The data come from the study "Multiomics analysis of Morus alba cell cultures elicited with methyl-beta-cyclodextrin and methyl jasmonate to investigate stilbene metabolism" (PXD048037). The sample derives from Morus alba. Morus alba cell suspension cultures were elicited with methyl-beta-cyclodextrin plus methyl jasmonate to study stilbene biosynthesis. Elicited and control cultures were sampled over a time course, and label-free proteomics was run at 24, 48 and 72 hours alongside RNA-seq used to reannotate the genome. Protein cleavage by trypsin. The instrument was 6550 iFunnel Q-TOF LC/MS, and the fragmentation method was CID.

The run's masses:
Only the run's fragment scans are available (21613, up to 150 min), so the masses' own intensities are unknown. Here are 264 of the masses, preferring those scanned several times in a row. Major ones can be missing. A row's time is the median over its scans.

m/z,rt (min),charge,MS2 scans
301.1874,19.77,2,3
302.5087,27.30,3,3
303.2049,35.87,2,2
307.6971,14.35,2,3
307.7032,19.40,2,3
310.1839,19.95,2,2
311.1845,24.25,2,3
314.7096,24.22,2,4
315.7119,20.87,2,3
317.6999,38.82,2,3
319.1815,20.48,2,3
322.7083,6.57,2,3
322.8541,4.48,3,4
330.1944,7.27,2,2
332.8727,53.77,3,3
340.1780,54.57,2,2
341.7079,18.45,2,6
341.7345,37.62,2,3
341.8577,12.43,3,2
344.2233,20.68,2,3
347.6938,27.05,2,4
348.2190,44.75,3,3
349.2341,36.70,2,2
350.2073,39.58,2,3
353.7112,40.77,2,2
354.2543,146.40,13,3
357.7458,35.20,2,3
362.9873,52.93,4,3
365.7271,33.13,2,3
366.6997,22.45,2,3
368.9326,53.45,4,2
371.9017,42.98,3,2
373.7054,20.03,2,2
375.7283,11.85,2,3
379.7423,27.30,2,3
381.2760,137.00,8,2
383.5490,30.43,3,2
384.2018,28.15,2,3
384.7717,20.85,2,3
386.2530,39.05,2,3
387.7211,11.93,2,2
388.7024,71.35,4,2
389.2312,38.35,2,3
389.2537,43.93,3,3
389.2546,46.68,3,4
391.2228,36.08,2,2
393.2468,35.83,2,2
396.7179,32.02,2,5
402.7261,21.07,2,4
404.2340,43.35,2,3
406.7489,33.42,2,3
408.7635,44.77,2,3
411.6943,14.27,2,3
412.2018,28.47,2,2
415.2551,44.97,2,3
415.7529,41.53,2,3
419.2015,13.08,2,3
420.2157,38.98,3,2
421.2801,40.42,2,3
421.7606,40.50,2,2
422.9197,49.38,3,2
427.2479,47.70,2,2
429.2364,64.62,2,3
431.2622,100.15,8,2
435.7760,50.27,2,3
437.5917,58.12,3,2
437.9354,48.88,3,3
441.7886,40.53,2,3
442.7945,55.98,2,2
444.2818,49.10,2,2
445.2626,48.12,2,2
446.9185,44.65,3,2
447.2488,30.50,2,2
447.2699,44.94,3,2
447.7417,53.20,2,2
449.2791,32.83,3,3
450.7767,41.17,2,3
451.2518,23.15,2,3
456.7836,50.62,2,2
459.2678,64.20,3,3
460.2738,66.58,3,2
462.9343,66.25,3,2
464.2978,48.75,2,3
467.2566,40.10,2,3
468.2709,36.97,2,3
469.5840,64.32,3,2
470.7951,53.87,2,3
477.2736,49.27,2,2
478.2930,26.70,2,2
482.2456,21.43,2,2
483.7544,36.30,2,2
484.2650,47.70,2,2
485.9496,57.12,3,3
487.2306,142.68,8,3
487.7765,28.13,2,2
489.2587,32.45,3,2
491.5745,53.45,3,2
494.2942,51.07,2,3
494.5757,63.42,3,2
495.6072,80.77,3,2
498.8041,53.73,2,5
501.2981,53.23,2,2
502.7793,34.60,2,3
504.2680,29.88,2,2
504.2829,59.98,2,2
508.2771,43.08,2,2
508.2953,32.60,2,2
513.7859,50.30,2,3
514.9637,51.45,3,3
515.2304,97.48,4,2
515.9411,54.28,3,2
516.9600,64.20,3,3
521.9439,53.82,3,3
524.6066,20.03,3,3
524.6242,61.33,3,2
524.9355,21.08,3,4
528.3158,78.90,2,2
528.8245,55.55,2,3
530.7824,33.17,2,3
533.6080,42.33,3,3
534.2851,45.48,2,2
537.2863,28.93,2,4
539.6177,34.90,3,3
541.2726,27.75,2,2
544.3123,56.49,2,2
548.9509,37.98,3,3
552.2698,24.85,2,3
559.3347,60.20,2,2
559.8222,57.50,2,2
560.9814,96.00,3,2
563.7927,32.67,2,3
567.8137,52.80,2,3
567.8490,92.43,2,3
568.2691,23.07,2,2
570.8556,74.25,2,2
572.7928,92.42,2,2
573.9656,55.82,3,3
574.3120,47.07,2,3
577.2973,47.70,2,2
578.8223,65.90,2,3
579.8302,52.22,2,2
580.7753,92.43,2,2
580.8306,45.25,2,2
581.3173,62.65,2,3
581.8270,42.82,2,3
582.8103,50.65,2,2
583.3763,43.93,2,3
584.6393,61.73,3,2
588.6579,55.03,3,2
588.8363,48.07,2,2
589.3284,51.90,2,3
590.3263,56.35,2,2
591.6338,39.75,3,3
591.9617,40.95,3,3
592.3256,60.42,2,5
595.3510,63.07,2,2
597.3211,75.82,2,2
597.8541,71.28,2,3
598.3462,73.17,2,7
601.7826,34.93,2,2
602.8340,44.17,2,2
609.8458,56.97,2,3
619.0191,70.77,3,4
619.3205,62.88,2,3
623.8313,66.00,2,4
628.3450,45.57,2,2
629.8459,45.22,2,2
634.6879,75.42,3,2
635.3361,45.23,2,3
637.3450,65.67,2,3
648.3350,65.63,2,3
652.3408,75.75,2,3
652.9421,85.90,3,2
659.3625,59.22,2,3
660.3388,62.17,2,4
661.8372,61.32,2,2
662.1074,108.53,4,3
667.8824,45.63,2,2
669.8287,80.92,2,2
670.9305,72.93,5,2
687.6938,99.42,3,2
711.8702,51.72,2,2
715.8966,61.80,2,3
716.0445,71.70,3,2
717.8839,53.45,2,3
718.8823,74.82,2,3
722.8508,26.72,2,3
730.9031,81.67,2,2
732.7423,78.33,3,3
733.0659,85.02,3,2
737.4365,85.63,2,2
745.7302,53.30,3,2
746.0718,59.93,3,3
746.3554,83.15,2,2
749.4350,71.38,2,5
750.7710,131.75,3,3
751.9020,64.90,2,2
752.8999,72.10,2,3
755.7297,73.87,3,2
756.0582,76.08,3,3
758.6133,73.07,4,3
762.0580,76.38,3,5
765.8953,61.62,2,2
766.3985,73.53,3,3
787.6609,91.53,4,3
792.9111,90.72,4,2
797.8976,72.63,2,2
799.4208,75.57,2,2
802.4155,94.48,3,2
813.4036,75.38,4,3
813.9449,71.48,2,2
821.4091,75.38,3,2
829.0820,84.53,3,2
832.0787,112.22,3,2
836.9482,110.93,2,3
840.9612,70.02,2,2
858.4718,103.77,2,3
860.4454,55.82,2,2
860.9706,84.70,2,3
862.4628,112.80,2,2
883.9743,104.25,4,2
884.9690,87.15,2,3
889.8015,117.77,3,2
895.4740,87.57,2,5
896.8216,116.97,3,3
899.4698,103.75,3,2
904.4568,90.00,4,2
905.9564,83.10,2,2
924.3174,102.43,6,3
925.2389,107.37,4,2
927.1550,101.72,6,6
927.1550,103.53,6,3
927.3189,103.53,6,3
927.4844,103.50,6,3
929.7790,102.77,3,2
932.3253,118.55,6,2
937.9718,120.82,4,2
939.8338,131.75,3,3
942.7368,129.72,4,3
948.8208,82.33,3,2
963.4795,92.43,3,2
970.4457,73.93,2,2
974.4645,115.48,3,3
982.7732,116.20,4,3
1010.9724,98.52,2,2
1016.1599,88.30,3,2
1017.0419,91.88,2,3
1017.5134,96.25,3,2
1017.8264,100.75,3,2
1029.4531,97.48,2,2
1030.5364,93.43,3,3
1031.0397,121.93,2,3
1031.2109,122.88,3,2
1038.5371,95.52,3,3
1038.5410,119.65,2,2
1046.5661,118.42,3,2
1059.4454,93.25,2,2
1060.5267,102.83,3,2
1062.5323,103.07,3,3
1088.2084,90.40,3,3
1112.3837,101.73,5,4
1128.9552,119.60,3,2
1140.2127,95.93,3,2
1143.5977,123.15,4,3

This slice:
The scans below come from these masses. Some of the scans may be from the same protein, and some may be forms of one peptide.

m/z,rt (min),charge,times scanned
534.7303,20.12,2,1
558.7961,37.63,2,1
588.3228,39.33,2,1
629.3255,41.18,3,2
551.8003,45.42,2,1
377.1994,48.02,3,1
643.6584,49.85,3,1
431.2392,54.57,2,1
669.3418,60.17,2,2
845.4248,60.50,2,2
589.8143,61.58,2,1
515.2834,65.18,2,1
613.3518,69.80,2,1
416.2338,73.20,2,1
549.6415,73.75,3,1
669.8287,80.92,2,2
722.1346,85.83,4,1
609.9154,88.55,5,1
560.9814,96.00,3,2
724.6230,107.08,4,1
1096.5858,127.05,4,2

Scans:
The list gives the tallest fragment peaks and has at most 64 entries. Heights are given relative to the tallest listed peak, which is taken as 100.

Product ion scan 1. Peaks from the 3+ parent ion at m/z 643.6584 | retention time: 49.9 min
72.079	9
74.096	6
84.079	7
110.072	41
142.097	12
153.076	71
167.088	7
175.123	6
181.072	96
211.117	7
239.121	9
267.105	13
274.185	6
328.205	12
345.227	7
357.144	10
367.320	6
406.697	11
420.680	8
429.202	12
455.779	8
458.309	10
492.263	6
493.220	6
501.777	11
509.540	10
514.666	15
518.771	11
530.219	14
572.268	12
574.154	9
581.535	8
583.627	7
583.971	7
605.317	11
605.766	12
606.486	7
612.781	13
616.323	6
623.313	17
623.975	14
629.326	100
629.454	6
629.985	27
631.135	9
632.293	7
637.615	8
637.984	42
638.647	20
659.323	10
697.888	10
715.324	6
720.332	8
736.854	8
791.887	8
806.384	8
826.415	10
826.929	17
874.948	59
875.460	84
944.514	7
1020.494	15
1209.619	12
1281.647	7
Call: [Carbamyl]-HPEELAHGANSGLDIAVR [35%]
From: L-ascorbate peroxidase (APX, A0A2P1EDR3, Morus alba), if the peptide is right
Peaks accounted for:
immonium V 72.08
immonium H 110.07
a1 153.08
b1 181.07
y2 274.19
y3 345.23
b7^2 429.20
y4 458.31
b9^2 493.22
y12^2 605.32
parent-NH3^3 637.98
b6 720.33
y16^2 826.42
y17^2 874.95
y9 944.51
y12 1209.62

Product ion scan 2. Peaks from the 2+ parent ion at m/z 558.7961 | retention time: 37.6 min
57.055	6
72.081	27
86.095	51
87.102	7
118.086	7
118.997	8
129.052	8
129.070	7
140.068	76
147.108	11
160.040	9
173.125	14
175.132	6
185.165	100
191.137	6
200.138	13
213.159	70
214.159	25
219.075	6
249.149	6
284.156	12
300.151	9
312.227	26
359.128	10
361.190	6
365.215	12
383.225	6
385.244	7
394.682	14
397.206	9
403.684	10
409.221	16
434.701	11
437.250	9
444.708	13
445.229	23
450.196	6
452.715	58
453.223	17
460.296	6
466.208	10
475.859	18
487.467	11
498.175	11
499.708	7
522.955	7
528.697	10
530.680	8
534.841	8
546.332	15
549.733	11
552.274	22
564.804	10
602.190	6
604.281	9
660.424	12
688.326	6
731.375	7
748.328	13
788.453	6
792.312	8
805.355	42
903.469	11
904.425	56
Call: IVVGGSENWR [90%]
From: Phytocyanin domain-containing protein (L484_027572, W9S6D2, Morus notabilis)
Peaks accounted for:
immonium V 72.08
immonium L/I 86.10
a2 185.17
b2 213.16
b3 312.23
y8^2 452.72
y4 604.28
y6 748.33
y7 805.36
y8 904.43

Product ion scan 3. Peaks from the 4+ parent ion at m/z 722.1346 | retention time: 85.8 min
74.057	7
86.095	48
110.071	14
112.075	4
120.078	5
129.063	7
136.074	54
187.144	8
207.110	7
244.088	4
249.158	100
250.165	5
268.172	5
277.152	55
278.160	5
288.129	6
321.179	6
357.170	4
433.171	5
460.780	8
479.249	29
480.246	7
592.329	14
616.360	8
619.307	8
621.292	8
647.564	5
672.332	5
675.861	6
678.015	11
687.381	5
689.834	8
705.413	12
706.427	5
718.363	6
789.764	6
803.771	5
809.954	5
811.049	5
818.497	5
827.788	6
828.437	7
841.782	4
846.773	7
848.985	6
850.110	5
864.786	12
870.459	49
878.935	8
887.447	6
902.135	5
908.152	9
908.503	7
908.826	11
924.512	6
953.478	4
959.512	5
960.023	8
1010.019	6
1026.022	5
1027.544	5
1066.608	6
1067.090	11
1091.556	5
Call: YLAGDSFTLADLHHLPNTTLLLGTSSK [90%]
From: glutathione transferase (L484_009076, W9QLQ7, Morus notabilis)
Peaks accounted for:
immonium L/I 86.10
immonium H 110.07
immonium F 120.08
immonium Y 136.07
a2 249.16
b2 277.15
y3 321.18
y5 479.25
y6 592.33
y12^2 616.36
y7 705.41
y15^2 809.95
y8 818.50
y24^3 846.77
y25^3 870.46
y26^3 908.15
y18^2 959.51
y20^2 1066.61

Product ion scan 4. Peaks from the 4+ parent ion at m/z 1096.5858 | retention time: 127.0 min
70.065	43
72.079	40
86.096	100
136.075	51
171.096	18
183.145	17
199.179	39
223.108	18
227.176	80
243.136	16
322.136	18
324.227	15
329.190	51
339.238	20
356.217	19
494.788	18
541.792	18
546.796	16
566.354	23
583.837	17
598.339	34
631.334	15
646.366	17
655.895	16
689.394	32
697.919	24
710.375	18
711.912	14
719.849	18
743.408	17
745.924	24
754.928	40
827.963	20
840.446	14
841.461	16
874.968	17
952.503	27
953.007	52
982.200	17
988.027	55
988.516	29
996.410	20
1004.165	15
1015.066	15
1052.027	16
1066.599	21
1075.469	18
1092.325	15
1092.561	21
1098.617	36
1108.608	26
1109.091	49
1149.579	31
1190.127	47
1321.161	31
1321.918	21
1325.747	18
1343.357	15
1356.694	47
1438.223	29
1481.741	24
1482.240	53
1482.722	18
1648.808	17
Call: LLEPIKEQFPIISYADFYQLAGVVAVEVTGGPEVPFHPGR [90%]
From: L-ascorbate peroxidase (APX, A0A2P1EDR3, Morus alba)
Peaks accounted for:
immonium P 70.07
immonium V 72.08
immonium L/I 86.10
immonium Y 136.08
a2 199.18
b2 227.18
LE internal 243.14
PII internal 324.23
y3 329.19
PIK internal 339.24
b3 356.22
b5 566.35
b10^2 598.34
b11-NH3^2 646.37
y6 710.38
PIKEQF internal 743.41
b13-H2O^2 745.92
b13^2 754.93
b14-NH3^2 827.96
y19^2 952.50
y19^2 13C 953.01
y20^2 988.03
parent-NH3^4 1092.33
y10 1092.56
b9 1098.62
y22^2 1108.61
y11 1149.58
y23^2 1190.13
y25^2 1321.16
y37^3 1343.36
y26^2 1356.69
y27^2 1438.22
y28^2 1481.74
y28^2 13C 1482.24

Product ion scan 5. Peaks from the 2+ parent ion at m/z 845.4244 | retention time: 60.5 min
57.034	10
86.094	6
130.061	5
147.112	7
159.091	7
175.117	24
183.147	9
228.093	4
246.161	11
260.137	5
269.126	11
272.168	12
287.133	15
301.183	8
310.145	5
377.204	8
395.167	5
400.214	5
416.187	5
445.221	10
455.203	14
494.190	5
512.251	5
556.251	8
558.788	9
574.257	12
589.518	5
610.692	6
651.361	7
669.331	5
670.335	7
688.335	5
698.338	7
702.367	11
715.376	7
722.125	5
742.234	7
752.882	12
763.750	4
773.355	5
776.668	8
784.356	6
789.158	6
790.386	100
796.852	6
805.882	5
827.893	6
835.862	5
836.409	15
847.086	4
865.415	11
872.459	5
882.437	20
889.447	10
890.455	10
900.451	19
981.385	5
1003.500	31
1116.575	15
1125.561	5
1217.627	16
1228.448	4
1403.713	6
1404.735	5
Call: GQTWTLNVPAGTSMAR [99%]
From: Osmotin (V5XVK5, Morus alba)
Peaks accounted for:
immonium L/I 86.09
immonium W 159.09
y1 175.12
b3-H2O 269.13
b3 287.13
y3 377.20
QTW internal 416.19
y9^2 445.22
b4-H2O 455.20
b5-H2O 556.25
y11^2 558.79
b5 574.26
b6-H2O 669.33
y13^2 702.37
y14^2 752.88
y8-NH3 773.36
b7-NH3 784.36
y8 790.39
parent-H2O^2 836.41
a8 872.46
b8-H2O 882.44
y9 889.45
y9 13C 890.46
b8 900.45
y10 1003.50
y11 1116.58
b11 1125.56
y12 1217.63
y13 1403.71

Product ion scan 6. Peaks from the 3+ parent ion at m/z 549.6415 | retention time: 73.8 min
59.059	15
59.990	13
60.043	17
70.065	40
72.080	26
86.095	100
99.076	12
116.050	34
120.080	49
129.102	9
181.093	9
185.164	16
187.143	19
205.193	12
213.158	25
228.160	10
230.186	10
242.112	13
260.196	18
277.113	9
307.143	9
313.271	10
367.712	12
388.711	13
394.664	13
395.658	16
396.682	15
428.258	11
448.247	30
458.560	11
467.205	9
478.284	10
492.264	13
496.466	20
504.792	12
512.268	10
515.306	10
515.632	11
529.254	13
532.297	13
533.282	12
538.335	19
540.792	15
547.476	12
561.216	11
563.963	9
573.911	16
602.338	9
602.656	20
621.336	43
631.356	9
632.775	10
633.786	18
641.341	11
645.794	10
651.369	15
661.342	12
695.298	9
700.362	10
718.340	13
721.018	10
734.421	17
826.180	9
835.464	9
Call: LVNTPSTVTIFEAVR [90%]
From: DA protein (A0A6C0TJ96, Morus alba)
Peaks accounted for:
immonium P 70.07
immonium V 72.08
immonium L/I 86.10
immonium F 120.08
a2 185.16
b2 213.16
y6^2 367.71
b4 428.26
y5 621.34
y6 734.42
y7 835.46

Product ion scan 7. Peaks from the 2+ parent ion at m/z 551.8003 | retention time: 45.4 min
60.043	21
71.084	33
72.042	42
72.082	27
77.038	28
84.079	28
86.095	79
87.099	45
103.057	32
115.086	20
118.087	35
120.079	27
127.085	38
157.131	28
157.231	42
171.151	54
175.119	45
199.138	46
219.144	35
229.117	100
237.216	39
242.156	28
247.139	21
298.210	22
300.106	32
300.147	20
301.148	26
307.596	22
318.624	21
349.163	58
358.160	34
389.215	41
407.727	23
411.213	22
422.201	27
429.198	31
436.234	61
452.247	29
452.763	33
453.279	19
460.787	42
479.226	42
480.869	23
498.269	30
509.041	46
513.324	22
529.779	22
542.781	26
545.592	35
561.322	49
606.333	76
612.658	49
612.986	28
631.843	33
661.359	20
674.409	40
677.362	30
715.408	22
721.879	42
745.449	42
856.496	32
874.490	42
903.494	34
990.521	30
Call: LDEALRSWL [95%]
From: Blue copper protein (L484_004730, W9RTR2, Morus notabilis)
Peaks accounted for:
immonium L/I 86.10
b2 229.12
b3 358.16
b4 429.20
y4 561.32
y5 674.41
y6 745.45
y7 874.49

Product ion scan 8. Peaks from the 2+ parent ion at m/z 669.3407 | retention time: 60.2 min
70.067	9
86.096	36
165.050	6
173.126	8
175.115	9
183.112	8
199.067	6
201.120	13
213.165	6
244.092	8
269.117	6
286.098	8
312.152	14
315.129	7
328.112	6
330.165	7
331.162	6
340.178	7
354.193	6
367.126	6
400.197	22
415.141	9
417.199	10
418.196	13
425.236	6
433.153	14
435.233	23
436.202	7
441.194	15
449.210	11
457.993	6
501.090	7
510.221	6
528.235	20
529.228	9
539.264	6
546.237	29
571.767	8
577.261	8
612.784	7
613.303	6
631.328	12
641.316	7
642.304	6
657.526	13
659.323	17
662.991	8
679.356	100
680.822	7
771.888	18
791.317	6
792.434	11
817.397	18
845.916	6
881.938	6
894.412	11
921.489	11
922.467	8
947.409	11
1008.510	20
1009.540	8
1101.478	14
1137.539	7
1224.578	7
Call: ISESEIPFPYR [99%]
From: DA protein (A0A6C0TJ96, Morus alba)
Peaks accounted for:
immonium P 70.07
immonium L/I 86.10
a2 173.13
y1 175.12
b2-H2O 183.11
b2 201.12
b3-H2O 312.15
b3 330.17
y5^2 340.18
b4 417.20
SESE internal 433.15
y3 435.23
b5-H2O 528.24
b5 546.24
y10^2 612.78
a6 631.33
b6-H2O 641.32
b6 659.32
y5 679.36
y6 792.43
y7 921.49
y8 1008.51
y9 1137.54
y10 1224.58

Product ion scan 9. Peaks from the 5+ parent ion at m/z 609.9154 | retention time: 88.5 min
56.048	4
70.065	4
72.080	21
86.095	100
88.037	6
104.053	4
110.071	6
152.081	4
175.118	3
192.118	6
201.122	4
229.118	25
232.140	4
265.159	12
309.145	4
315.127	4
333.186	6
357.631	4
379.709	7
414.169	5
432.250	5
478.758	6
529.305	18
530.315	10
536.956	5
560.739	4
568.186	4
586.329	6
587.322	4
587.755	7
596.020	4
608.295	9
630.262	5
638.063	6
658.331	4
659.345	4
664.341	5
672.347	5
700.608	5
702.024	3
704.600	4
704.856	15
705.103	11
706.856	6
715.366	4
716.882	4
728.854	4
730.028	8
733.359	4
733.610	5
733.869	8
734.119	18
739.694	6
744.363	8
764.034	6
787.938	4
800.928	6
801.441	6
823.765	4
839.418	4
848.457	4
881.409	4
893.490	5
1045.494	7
Call: no confident match

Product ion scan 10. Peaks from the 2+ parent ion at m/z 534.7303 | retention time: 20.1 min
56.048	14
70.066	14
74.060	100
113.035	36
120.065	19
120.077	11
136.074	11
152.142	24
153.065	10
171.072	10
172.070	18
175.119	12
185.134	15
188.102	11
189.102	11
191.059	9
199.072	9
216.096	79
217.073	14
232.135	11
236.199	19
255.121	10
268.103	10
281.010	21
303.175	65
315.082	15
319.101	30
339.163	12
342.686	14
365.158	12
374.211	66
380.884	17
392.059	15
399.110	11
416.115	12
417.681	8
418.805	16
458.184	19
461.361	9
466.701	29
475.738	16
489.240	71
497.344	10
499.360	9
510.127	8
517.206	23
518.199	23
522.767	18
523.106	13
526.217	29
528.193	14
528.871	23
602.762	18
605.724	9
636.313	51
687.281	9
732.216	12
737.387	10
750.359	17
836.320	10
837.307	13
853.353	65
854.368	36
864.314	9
Call: TNCNFDAAGR [99%]
From: Osmotin (V5XVK5, Morus alba)
Peaks accounted for:
a1 74.06
immonium F 120.08
y1 175.12
a2 188.10
b2-NH3 199.07
b2 216.10
y2 232.14
y3 303.18
b3 319.10
y4 374.21
b4-NH3 416.12
y5 489.24
parent-NH3^2 526.22
y6 636.31
y7 750.36
y8-NH3 836.32
b8 837.31
y8 853.35

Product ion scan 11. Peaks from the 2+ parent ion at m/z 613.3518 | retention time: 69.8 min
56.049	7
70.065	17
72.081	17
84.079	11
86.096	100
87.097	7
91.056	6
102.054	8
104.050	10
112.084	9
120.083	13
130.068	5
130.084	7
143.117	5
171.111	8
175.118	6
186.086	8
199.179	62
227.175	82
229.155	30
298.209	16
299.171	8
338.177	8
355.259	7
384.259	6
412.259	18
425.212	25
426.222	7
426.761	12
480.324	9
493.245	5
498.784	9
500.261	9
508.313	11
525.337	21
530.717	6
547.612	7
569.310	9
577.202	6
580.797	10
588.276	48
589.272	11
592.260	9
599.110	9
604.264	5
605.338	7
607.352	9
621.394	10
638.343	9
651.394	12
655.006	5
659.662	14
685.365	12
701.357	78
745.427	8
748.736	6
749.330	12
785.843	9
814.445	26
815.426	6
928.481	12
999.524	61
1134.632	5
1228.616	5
Call: LLANILYSYR [99%]
From: Proteasome subunit beta (L484_005460, W9S0E7, Morus notabilis)
Peaks accounted for:
immonium L/I 86.10
y1 175.12
AN internal 186.09
a2 199.18
b2 227.18
b3 298.21
LAN internal 299.17
y2 338.18
a4 384.26
b4 412.26
y3 425.21
y8^2 500.26
b5-NH3 508.31
b5 525.34
y4 588.28
b6-NH3 621.39
y5 701.36
y6 814.45
y7 928.48
y8 999.52

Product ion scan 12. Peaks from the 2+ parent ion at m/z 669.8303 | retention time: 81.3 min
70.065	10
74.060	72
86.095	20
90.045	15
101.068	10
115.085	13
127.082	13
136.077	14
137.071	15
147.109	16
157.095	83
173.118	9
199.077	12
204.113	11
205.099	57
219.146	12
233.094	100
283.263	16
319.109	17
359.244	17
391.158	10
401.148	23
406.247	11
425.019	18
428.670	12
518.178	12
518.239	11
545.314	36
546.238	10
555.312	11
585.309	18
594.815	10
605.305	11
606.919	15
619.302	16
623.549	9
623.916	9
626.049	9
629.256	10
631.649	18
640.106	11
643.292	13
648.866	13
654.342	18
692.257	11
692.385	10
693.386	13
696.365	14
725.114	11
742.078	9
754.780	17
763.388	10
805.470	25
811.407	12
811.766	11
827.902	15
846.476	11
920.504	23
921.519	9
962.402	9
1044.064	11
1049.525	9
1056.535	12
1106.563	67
Call: TMGEDLFWAIR [99%]
From: DA protein (A0A6C0TJ96, Morus alba)
Peaks accounted for:
a1 74.06
immonium L/I 86.10
a2 205.10
b2 233.09
y3 359.24
b4-H2O 401.15
y4 545.31
y10^2 619.30
b6-H2O 629.26
y5 692.39
y6 805.47
y7 920.50
b8-H2O 962.40
y8 1049.53
y9 1106.56

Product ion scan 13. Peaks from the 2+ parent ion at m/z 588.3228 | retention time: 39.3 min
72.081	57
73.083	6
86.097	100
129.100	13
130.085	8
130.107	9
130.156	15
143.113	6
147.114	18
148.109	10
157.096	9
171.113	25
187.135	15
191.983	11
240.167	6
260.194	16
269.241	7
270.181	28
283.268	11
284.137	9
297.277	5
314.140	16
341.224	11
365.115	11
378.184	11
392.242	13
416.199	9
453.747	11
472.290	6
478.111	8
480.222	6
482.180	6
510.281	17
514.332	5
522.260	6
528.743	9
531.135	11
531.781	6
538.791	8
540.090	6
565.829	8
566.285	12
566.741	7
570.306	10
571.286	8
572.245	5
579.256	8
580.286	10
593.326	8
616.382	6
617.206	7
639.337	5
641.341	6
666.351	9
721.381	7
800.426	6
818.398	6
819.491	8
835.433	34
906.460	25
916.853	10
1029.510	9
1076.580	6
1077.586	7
Call: VGIANQTTMLK [90%]
From: 4-hydroxy-3-methylbut-2-enyl diphosphate reductase (A0A0M4K5E2, Morus alba)
Peaks accounted for:
immonium V 72.08
immonium V 13C 73.08
immonium L/I 86.10
a2 129.10
y1-NH3 130.09
y1 147.11
b2 157.10
GI internal 171.11
y2 260.19
b3 270.18
b4 341.22
y8^2 453.75
y9^2 510.28
y10^2 538.79
b6-NH3 566.29
y5 593.33
b7-H2O 666.35
y6 721.38
y7-NH3 818.40
y7 835.43
y8 906.46
y10 1076.58
y10 13C 1077.59

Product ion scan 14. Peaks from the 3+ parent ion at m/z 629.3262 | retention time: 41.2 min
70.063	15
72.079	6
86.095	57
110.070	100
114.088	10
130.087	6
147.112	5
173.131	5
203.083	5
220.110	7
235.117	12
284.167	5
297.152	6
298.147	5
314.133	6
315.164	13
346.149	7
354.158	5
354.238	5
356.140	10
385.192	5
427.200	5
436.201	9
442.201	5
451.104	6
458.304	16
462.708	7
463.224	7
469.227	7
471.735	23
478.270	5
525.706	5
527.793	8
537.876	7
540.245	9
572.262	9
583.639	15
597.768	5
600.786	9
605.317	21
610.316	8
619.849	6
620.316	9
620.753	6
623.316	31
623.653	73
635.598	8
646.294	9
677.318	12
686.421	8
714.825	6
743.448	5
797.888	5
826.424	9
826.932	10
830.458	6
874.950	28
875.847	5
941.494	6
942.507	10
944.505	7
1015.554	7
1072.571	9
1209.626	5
Call: HPEELAHGANSGLDIAVR [99%]
From: L-ascorbate peroxidase (APX, A0A2P1EDR3, Morus alba)
Peaks accounted for:
immonium P 70.06
immonium V 72.08
immonium L/I 86.10
immonium H 110.07
b2 235.12
b3-H2O 346.15
PEE internal 356.14
b8-H2O^2 427.20
b8^2 436.20
y4 458.30
PEEL internal 469.23
y11-H2O^2 527.79
b11^2 572.26
y12^2 605.32
parent-H2O^3 623.32
parent-NH3^3 623.65
b6 677.32
y6 686.42
b14^2 714.83
y7 743.45
b16-H2O^2 797.89
y16^2 826.42
y16^2 13C 826.93
y8 830.46
y17^2 874.95
y9 944.51
y10 1015.55
y11 1072.57
y12 1209.63

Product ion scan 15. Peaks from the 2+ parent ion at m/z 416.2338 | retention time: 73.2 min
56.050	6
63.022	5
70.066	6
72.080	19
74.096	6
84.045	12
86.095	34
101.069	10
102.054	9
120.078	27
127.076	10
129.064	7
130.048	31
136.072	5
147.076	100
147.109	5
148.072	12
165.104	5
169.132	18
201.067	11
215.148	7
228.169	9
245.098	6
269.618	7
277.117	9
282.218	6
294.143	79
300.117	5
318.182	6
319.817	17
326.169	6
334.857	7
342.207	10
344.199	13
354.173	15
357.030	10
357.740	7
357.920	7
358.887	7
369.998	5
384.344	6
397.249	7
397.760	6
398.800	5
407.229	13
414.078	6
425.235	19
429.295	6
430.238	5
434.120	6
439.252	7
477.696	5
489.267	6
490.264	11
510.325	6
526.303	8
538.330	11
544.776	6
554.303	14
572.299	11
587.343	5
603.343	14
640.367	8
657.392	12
Call: IDLPVFQ [98%]
From: glutaminase (L484_007670, W9RH61, Morus notabilis)
Peaks accounted for:
immonium P 70.07
immonium V 72.08
immonium Q-NH3 84.05
immonium L/I 86.10
immonium F 120.08
y1-H2O 129.06
y1-NH3 130.05
y1 147.08
y2-NH3 277.12
y2 294.14
DLP internal 326.17
b3 342.21
parent-H2O^2 407.23
DLPV internal 425.24
b4 439.25
y4 490.26
a5 510.33
b5 538.33
y5 603.34

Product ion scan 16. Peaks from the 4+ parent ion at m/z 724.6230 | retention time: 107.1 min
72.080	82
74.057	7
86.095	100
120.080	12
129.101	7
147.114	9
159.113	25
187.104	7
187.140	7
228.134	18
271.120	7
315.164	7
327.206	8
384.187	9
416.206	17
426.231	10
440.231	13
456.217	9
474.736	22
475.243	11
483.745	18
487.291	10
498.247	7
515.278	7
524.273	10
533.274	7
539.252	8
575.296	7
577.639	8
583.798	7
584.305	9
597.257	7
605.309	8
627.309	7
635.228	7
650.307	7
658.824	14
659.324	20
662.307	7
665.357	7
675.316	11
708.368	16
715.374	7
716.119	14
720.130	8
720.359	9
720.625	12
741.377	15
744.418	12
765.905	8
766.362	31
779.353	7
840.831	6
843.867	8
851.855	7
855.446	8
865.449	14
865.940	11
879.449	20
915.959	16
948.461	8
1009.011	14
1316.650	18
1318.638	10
Call: WGHGATGVISVTSNLVPGLMHELMFGGK [90%]
From: 4-hydroxy-tetrahydrodipicolinate synthase (L484_022449, W9QS36, Morus notabilis)
Peaks accounted for:
immonium V 72.08
immonium L/I 86.10
immonium F 120.08
y1-H2O 129.10
y1 147.11
NL internal 228.13
SNL internal 315.16
b9^2 440.23
b10-H2O^2 474.74
b10^2 483.75
b11-H2O^2 524.27
b11^2 533.27
b12^2 583.80
b12^2 13C 584.31
b13^2 627.31
y12-NH3^2 650.31
y12^2 658.82
y12^2 13C 659.32
y13^2 708.37
parent-H2O^4 720.13
parent-NH3^4 720.36
b8 766.36
y16^2 865.45
b9 879.45
y17^2 915.96
b10-H2O 948.46
y19^2 1009.01
y12 1316.65

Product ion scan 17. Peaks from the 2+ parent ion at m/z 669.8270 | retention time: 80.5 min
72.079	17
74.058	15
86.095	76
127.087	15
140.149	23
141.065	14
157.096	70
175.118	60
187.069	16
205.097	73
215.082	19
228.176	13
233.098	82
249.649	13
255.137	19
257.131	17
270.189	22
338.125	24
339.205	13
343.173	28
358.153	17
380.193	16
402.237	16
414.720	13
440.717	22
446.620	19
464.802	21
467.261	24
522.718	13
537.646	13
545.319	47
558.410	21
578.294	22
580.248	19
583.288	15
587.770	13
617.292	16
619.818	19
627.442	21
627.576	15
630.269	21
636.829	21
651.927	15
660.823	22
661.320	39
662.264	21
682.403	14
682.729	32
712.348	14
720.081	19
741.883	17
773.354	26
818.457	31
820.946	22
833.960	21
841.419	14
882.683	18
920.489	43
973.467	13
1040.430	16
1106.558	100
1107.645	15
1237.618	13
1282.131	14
Same precursor as scan 12. Recurring here: that scan's b2, y4, y7 and y9.
Call: TMGEDLFWAIR [99%]
From: DA protein (A0A6C0TJ96, Morus alba)
Peaks accounted for:
immonium L/I 86.10
y1 175.12
a2 205.10
b2-H2O 215.08
b2 233.10
y4 545.32
parent-H2O^2 660.82
parent-NH3^2 661.32
y7 920.49
y9 1106.56
y10 1237.62

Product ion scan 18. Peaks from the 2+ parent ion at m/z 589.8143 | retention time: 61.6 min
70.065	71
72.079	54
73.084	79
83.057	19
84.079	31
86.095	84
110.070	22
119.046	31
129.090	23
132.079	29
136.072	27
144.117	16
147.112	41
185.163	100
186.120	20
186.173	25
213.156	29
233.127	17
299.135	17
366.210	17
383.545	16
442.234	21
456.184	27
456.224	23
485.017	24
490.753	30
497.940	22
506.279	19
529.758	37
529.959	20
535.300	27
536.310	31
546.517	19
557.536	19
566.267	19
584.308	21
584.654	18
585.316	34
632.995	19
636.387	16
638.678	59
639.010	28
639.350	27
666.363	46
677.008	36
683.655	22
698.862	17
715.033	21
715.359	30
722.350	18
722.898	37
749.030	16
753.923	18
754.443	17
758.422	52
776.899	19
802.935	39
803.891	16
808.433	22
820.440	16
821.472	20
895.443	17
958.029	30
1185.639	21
Call: no confident match

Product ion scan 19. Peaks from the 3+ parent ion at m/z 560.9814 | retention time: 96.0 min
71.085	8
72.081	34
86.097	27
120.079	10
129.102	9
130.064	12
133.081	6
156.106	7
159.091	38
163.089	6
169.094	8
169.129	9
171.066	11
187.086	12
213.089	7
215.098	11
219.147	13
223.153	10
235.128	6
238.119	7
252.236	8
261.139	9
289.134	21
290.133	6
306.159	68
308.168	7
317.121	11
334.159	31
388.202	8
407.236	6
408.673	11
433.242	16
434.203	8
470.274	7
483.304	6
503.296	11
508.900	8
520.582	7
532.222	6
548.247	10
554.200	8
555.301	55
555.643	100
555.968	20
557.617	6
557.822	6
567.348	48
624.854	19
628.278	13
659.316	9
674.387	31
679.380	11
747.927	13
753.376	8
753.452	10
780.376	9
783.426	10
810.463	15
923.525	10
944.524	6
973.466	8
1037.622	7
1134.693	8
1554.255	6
Call: WFVDPIIGHLVWAK [99%]
From: glucan endo-1,3-beta-D-glucosidase (V5XWU1, Morus alba)
Peaks accounted for:
immonium V 72.08
immonium L/I 86.10
immonium F 120.08
y1-H2O 129.10
immonium W 159.09
DP internal 213.09
a2 306.16
b2 334.16
LVWA internal 470.27
y4 503.30
b4 548.25
parent-NH3^3 555.30
y10^2 567.35
y11^2 624.85
y12^2 674.39
y13^2 747.93
y6 753.45
y7 810.46

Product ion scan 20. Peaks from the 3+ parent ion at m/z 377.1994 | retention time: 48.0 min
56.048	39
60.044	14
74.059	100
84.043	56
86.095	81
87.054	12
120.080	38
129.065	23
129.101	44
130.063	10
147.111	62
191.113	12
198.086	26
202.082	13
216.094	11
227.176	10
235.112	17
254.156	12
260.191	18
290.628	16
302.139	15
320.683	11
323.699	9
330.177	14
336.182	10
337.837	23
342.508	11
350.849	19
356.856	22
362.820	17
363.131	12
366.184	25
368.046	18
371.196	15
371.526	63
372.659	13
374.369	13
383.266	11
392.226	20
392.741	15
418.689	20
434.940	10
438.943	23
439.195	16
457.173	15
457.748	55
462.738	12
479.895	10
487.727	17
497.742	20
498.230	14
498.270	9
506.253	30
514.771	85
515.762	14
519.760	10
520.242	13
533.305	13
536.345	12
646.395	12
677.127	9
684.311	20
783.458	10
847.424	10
Call: TNMHLSWIK [99%]
From: DA protein (A0A6C0TJ96, Morus alba)
Peaks accounted for:
immonium S 60.04
y1^2 74.06
immonium L/I 86.10
immonium N 87.05
y1-H2O 129.10
y1 147.11
b2-H2O 198.09
b2 216.09
b5-NH3^2 290.63
y5^2 323.70
parent-H2O^3 371.20
parent-NH3^3 371.53
y6^2 392.23
y7^2 457.75
y8-NH3^2 506.25
y8^2 514.77
y4 533.31
y5 646.40
b6 684.31
y6 783.46

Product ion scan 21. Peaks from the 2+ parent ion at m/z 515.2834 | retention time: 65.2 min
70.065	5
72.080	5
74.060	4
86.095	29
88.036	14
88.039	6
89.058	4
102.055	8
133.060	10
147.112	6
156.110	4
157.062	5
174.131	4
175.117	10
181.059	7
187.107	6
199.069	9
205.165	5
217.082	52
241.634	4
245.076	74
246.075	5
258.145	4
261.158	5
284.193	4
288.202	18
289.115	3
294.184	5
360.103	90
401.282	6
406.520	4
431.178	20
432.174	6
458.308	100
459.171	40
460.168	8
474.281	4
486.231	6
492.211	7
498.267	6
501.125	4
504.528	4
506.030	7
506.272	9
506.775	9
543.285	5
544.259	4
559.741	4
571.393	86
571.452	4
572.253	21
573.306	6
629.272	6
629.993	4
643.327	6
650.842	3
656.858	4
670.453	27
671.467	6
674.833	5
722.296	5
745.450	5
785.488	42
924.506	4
Call: EDDVLGILR [70%] or DEDVLGILR [5%]
These differ by one swap of neighbours.
Peaks accounted for (first sequence):
immonium V 72.08
immonium L/I 86.10
immonium D 88.04
a1 102.06
y1 175.12
a2 217.08
b2 245.08
y2 288.20
b3 360.10
y3 401.28
a4 431.18
y4 458.31
b4 459.17
parent-H2O^2 506.27
parent-NH3^2 506.78
a5 544.26
y5 571.39
b5 572.25
b6 629.27
y6 670.45
y7 785.49

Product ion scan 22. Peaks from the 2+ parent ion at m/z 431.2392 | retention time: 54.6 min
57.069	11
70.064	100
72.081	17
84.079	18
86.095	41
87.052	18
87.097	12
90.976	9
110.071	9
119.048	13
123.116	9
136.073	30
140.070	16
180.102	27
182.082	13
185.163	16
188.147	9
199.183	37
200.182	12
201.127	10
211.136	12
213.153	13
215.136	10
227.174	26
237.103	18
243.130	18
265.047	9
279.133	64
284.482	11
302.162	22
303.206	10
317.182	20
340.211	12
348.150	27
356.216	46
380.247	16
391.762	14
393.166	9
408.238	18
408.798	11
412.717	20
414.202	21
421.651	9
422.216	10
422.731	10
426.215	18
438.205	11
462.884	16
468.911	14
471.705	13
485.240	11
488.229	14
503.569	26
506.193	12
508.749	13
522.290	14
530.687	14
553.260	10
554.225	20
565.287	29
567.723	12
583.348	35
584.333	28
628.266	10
Call: IIEINPY [85%]
From: Proteasome subunit beta (L484_005460, W9S0E7, Morus notabilis)
Peaks accounted for:
immonium P 70.06
immonium L/I 86.10
immonium Y 136.07
y1 182.08
a2 199.18
b2 227.17
y2 279.13
b3 356.22
b5 583.35

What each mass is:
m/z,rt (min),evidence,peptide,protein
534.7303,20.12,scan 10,TNCNFDAAGR,Osmotin (V5XVK5)
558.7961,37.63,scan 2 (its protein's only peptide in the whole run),IVVGGSENWR,Phytocyanin domain-containing protein (W9S6D2) (rests on one peptide)
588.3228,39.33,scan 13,VGIANQTTMLK,4-hydroxy-3-methylbut-2-enyl diphosphate reductase (A0A0M4K5E2)
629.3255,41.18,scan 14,HPEELAHGANSGLDIAVR,APX
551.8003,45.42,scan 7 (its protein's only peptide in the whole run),LDEALRSWL,Blue copper protein (W9RTR2) (rests on one peptide)
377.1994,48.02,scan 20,TNMHLSWIK,DA protein (A0A6C0TJ96)
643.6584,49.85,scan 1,[Carbamyl]-HPEELAHGANSGLDIAVR (only a guess),"APX, if the peptide is right"
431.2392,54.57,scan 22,IIEINPY,Proteasome subunit beta (W9S0E7)
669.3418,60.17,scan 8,ISESEIPFPYR,DA protein (A0A6C0TJ96)
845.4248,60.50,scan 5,GQTWTLNVPAGTSMAR,Osmotin (V5XVK5)
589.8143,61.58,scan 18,unknown,-
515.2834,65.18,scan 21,EDDVLGILR (uncertain),-
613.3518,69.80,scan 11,LLANILYSYR,Proteasome subunit beta (W9S0E7)
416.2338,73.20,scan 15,IDLPVFQ,glutaminase (W9RH61)
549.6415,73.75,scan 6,LVNTPSTVTIFEAVR,DA protein (A0A6C0TJ96)
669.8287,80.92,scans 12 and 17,TMGEDLFWAIR,DA protein (A0A6C0TJ96)
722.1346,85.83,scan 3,YLAGDSFTLADLHHLPNTTLLLGTSSK,glutathione transferase (W9QLQ7)
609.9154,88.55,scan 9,unknown,-
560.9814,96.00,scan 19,WFVDPIIGHLVWAK,"glucan endo-1,3-beta-D-glucosidase (V5XWU1)"
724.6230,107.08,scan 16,WGHGATGVISVTSNLVPGLMHELMFGGK,4-hydroxy-tetrahydrodipicolinate synthase (W9QS36)
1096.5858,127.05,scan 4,LLEPIKEQFPIISYADFYQLAGVVAVEVTGGPEVPFHPGR,APX

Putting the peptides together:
- Scans 4 and 14: 2 peptides of L-ascorbate peroxidase (APX, A0A2P1EDR3, Morus alba). These scans cover residues 62-119 of its 249 residues. Scan 1 may belong here too.
- Scans 5 and 10: 2 peptides of Osmotin (V5XVK5, Morus alba). These scans cover residues 42-57 and 62-71 of its 231 residues.
- Scans 6, 8, 12, 17 and 20: 4 peptides of DA protein (A0A6C0TJ96, Morus alba). These scans cover residues 223-233, 250-264, 425-435 and 457-465 of its 550 residues.
- Scans 11 and 22: 2 peptides of Proteasome subunit beta (L484_005460, W9S0E7, Morus notabilis). These scans cover residues 89-95 and 137-146 of its 272 residues.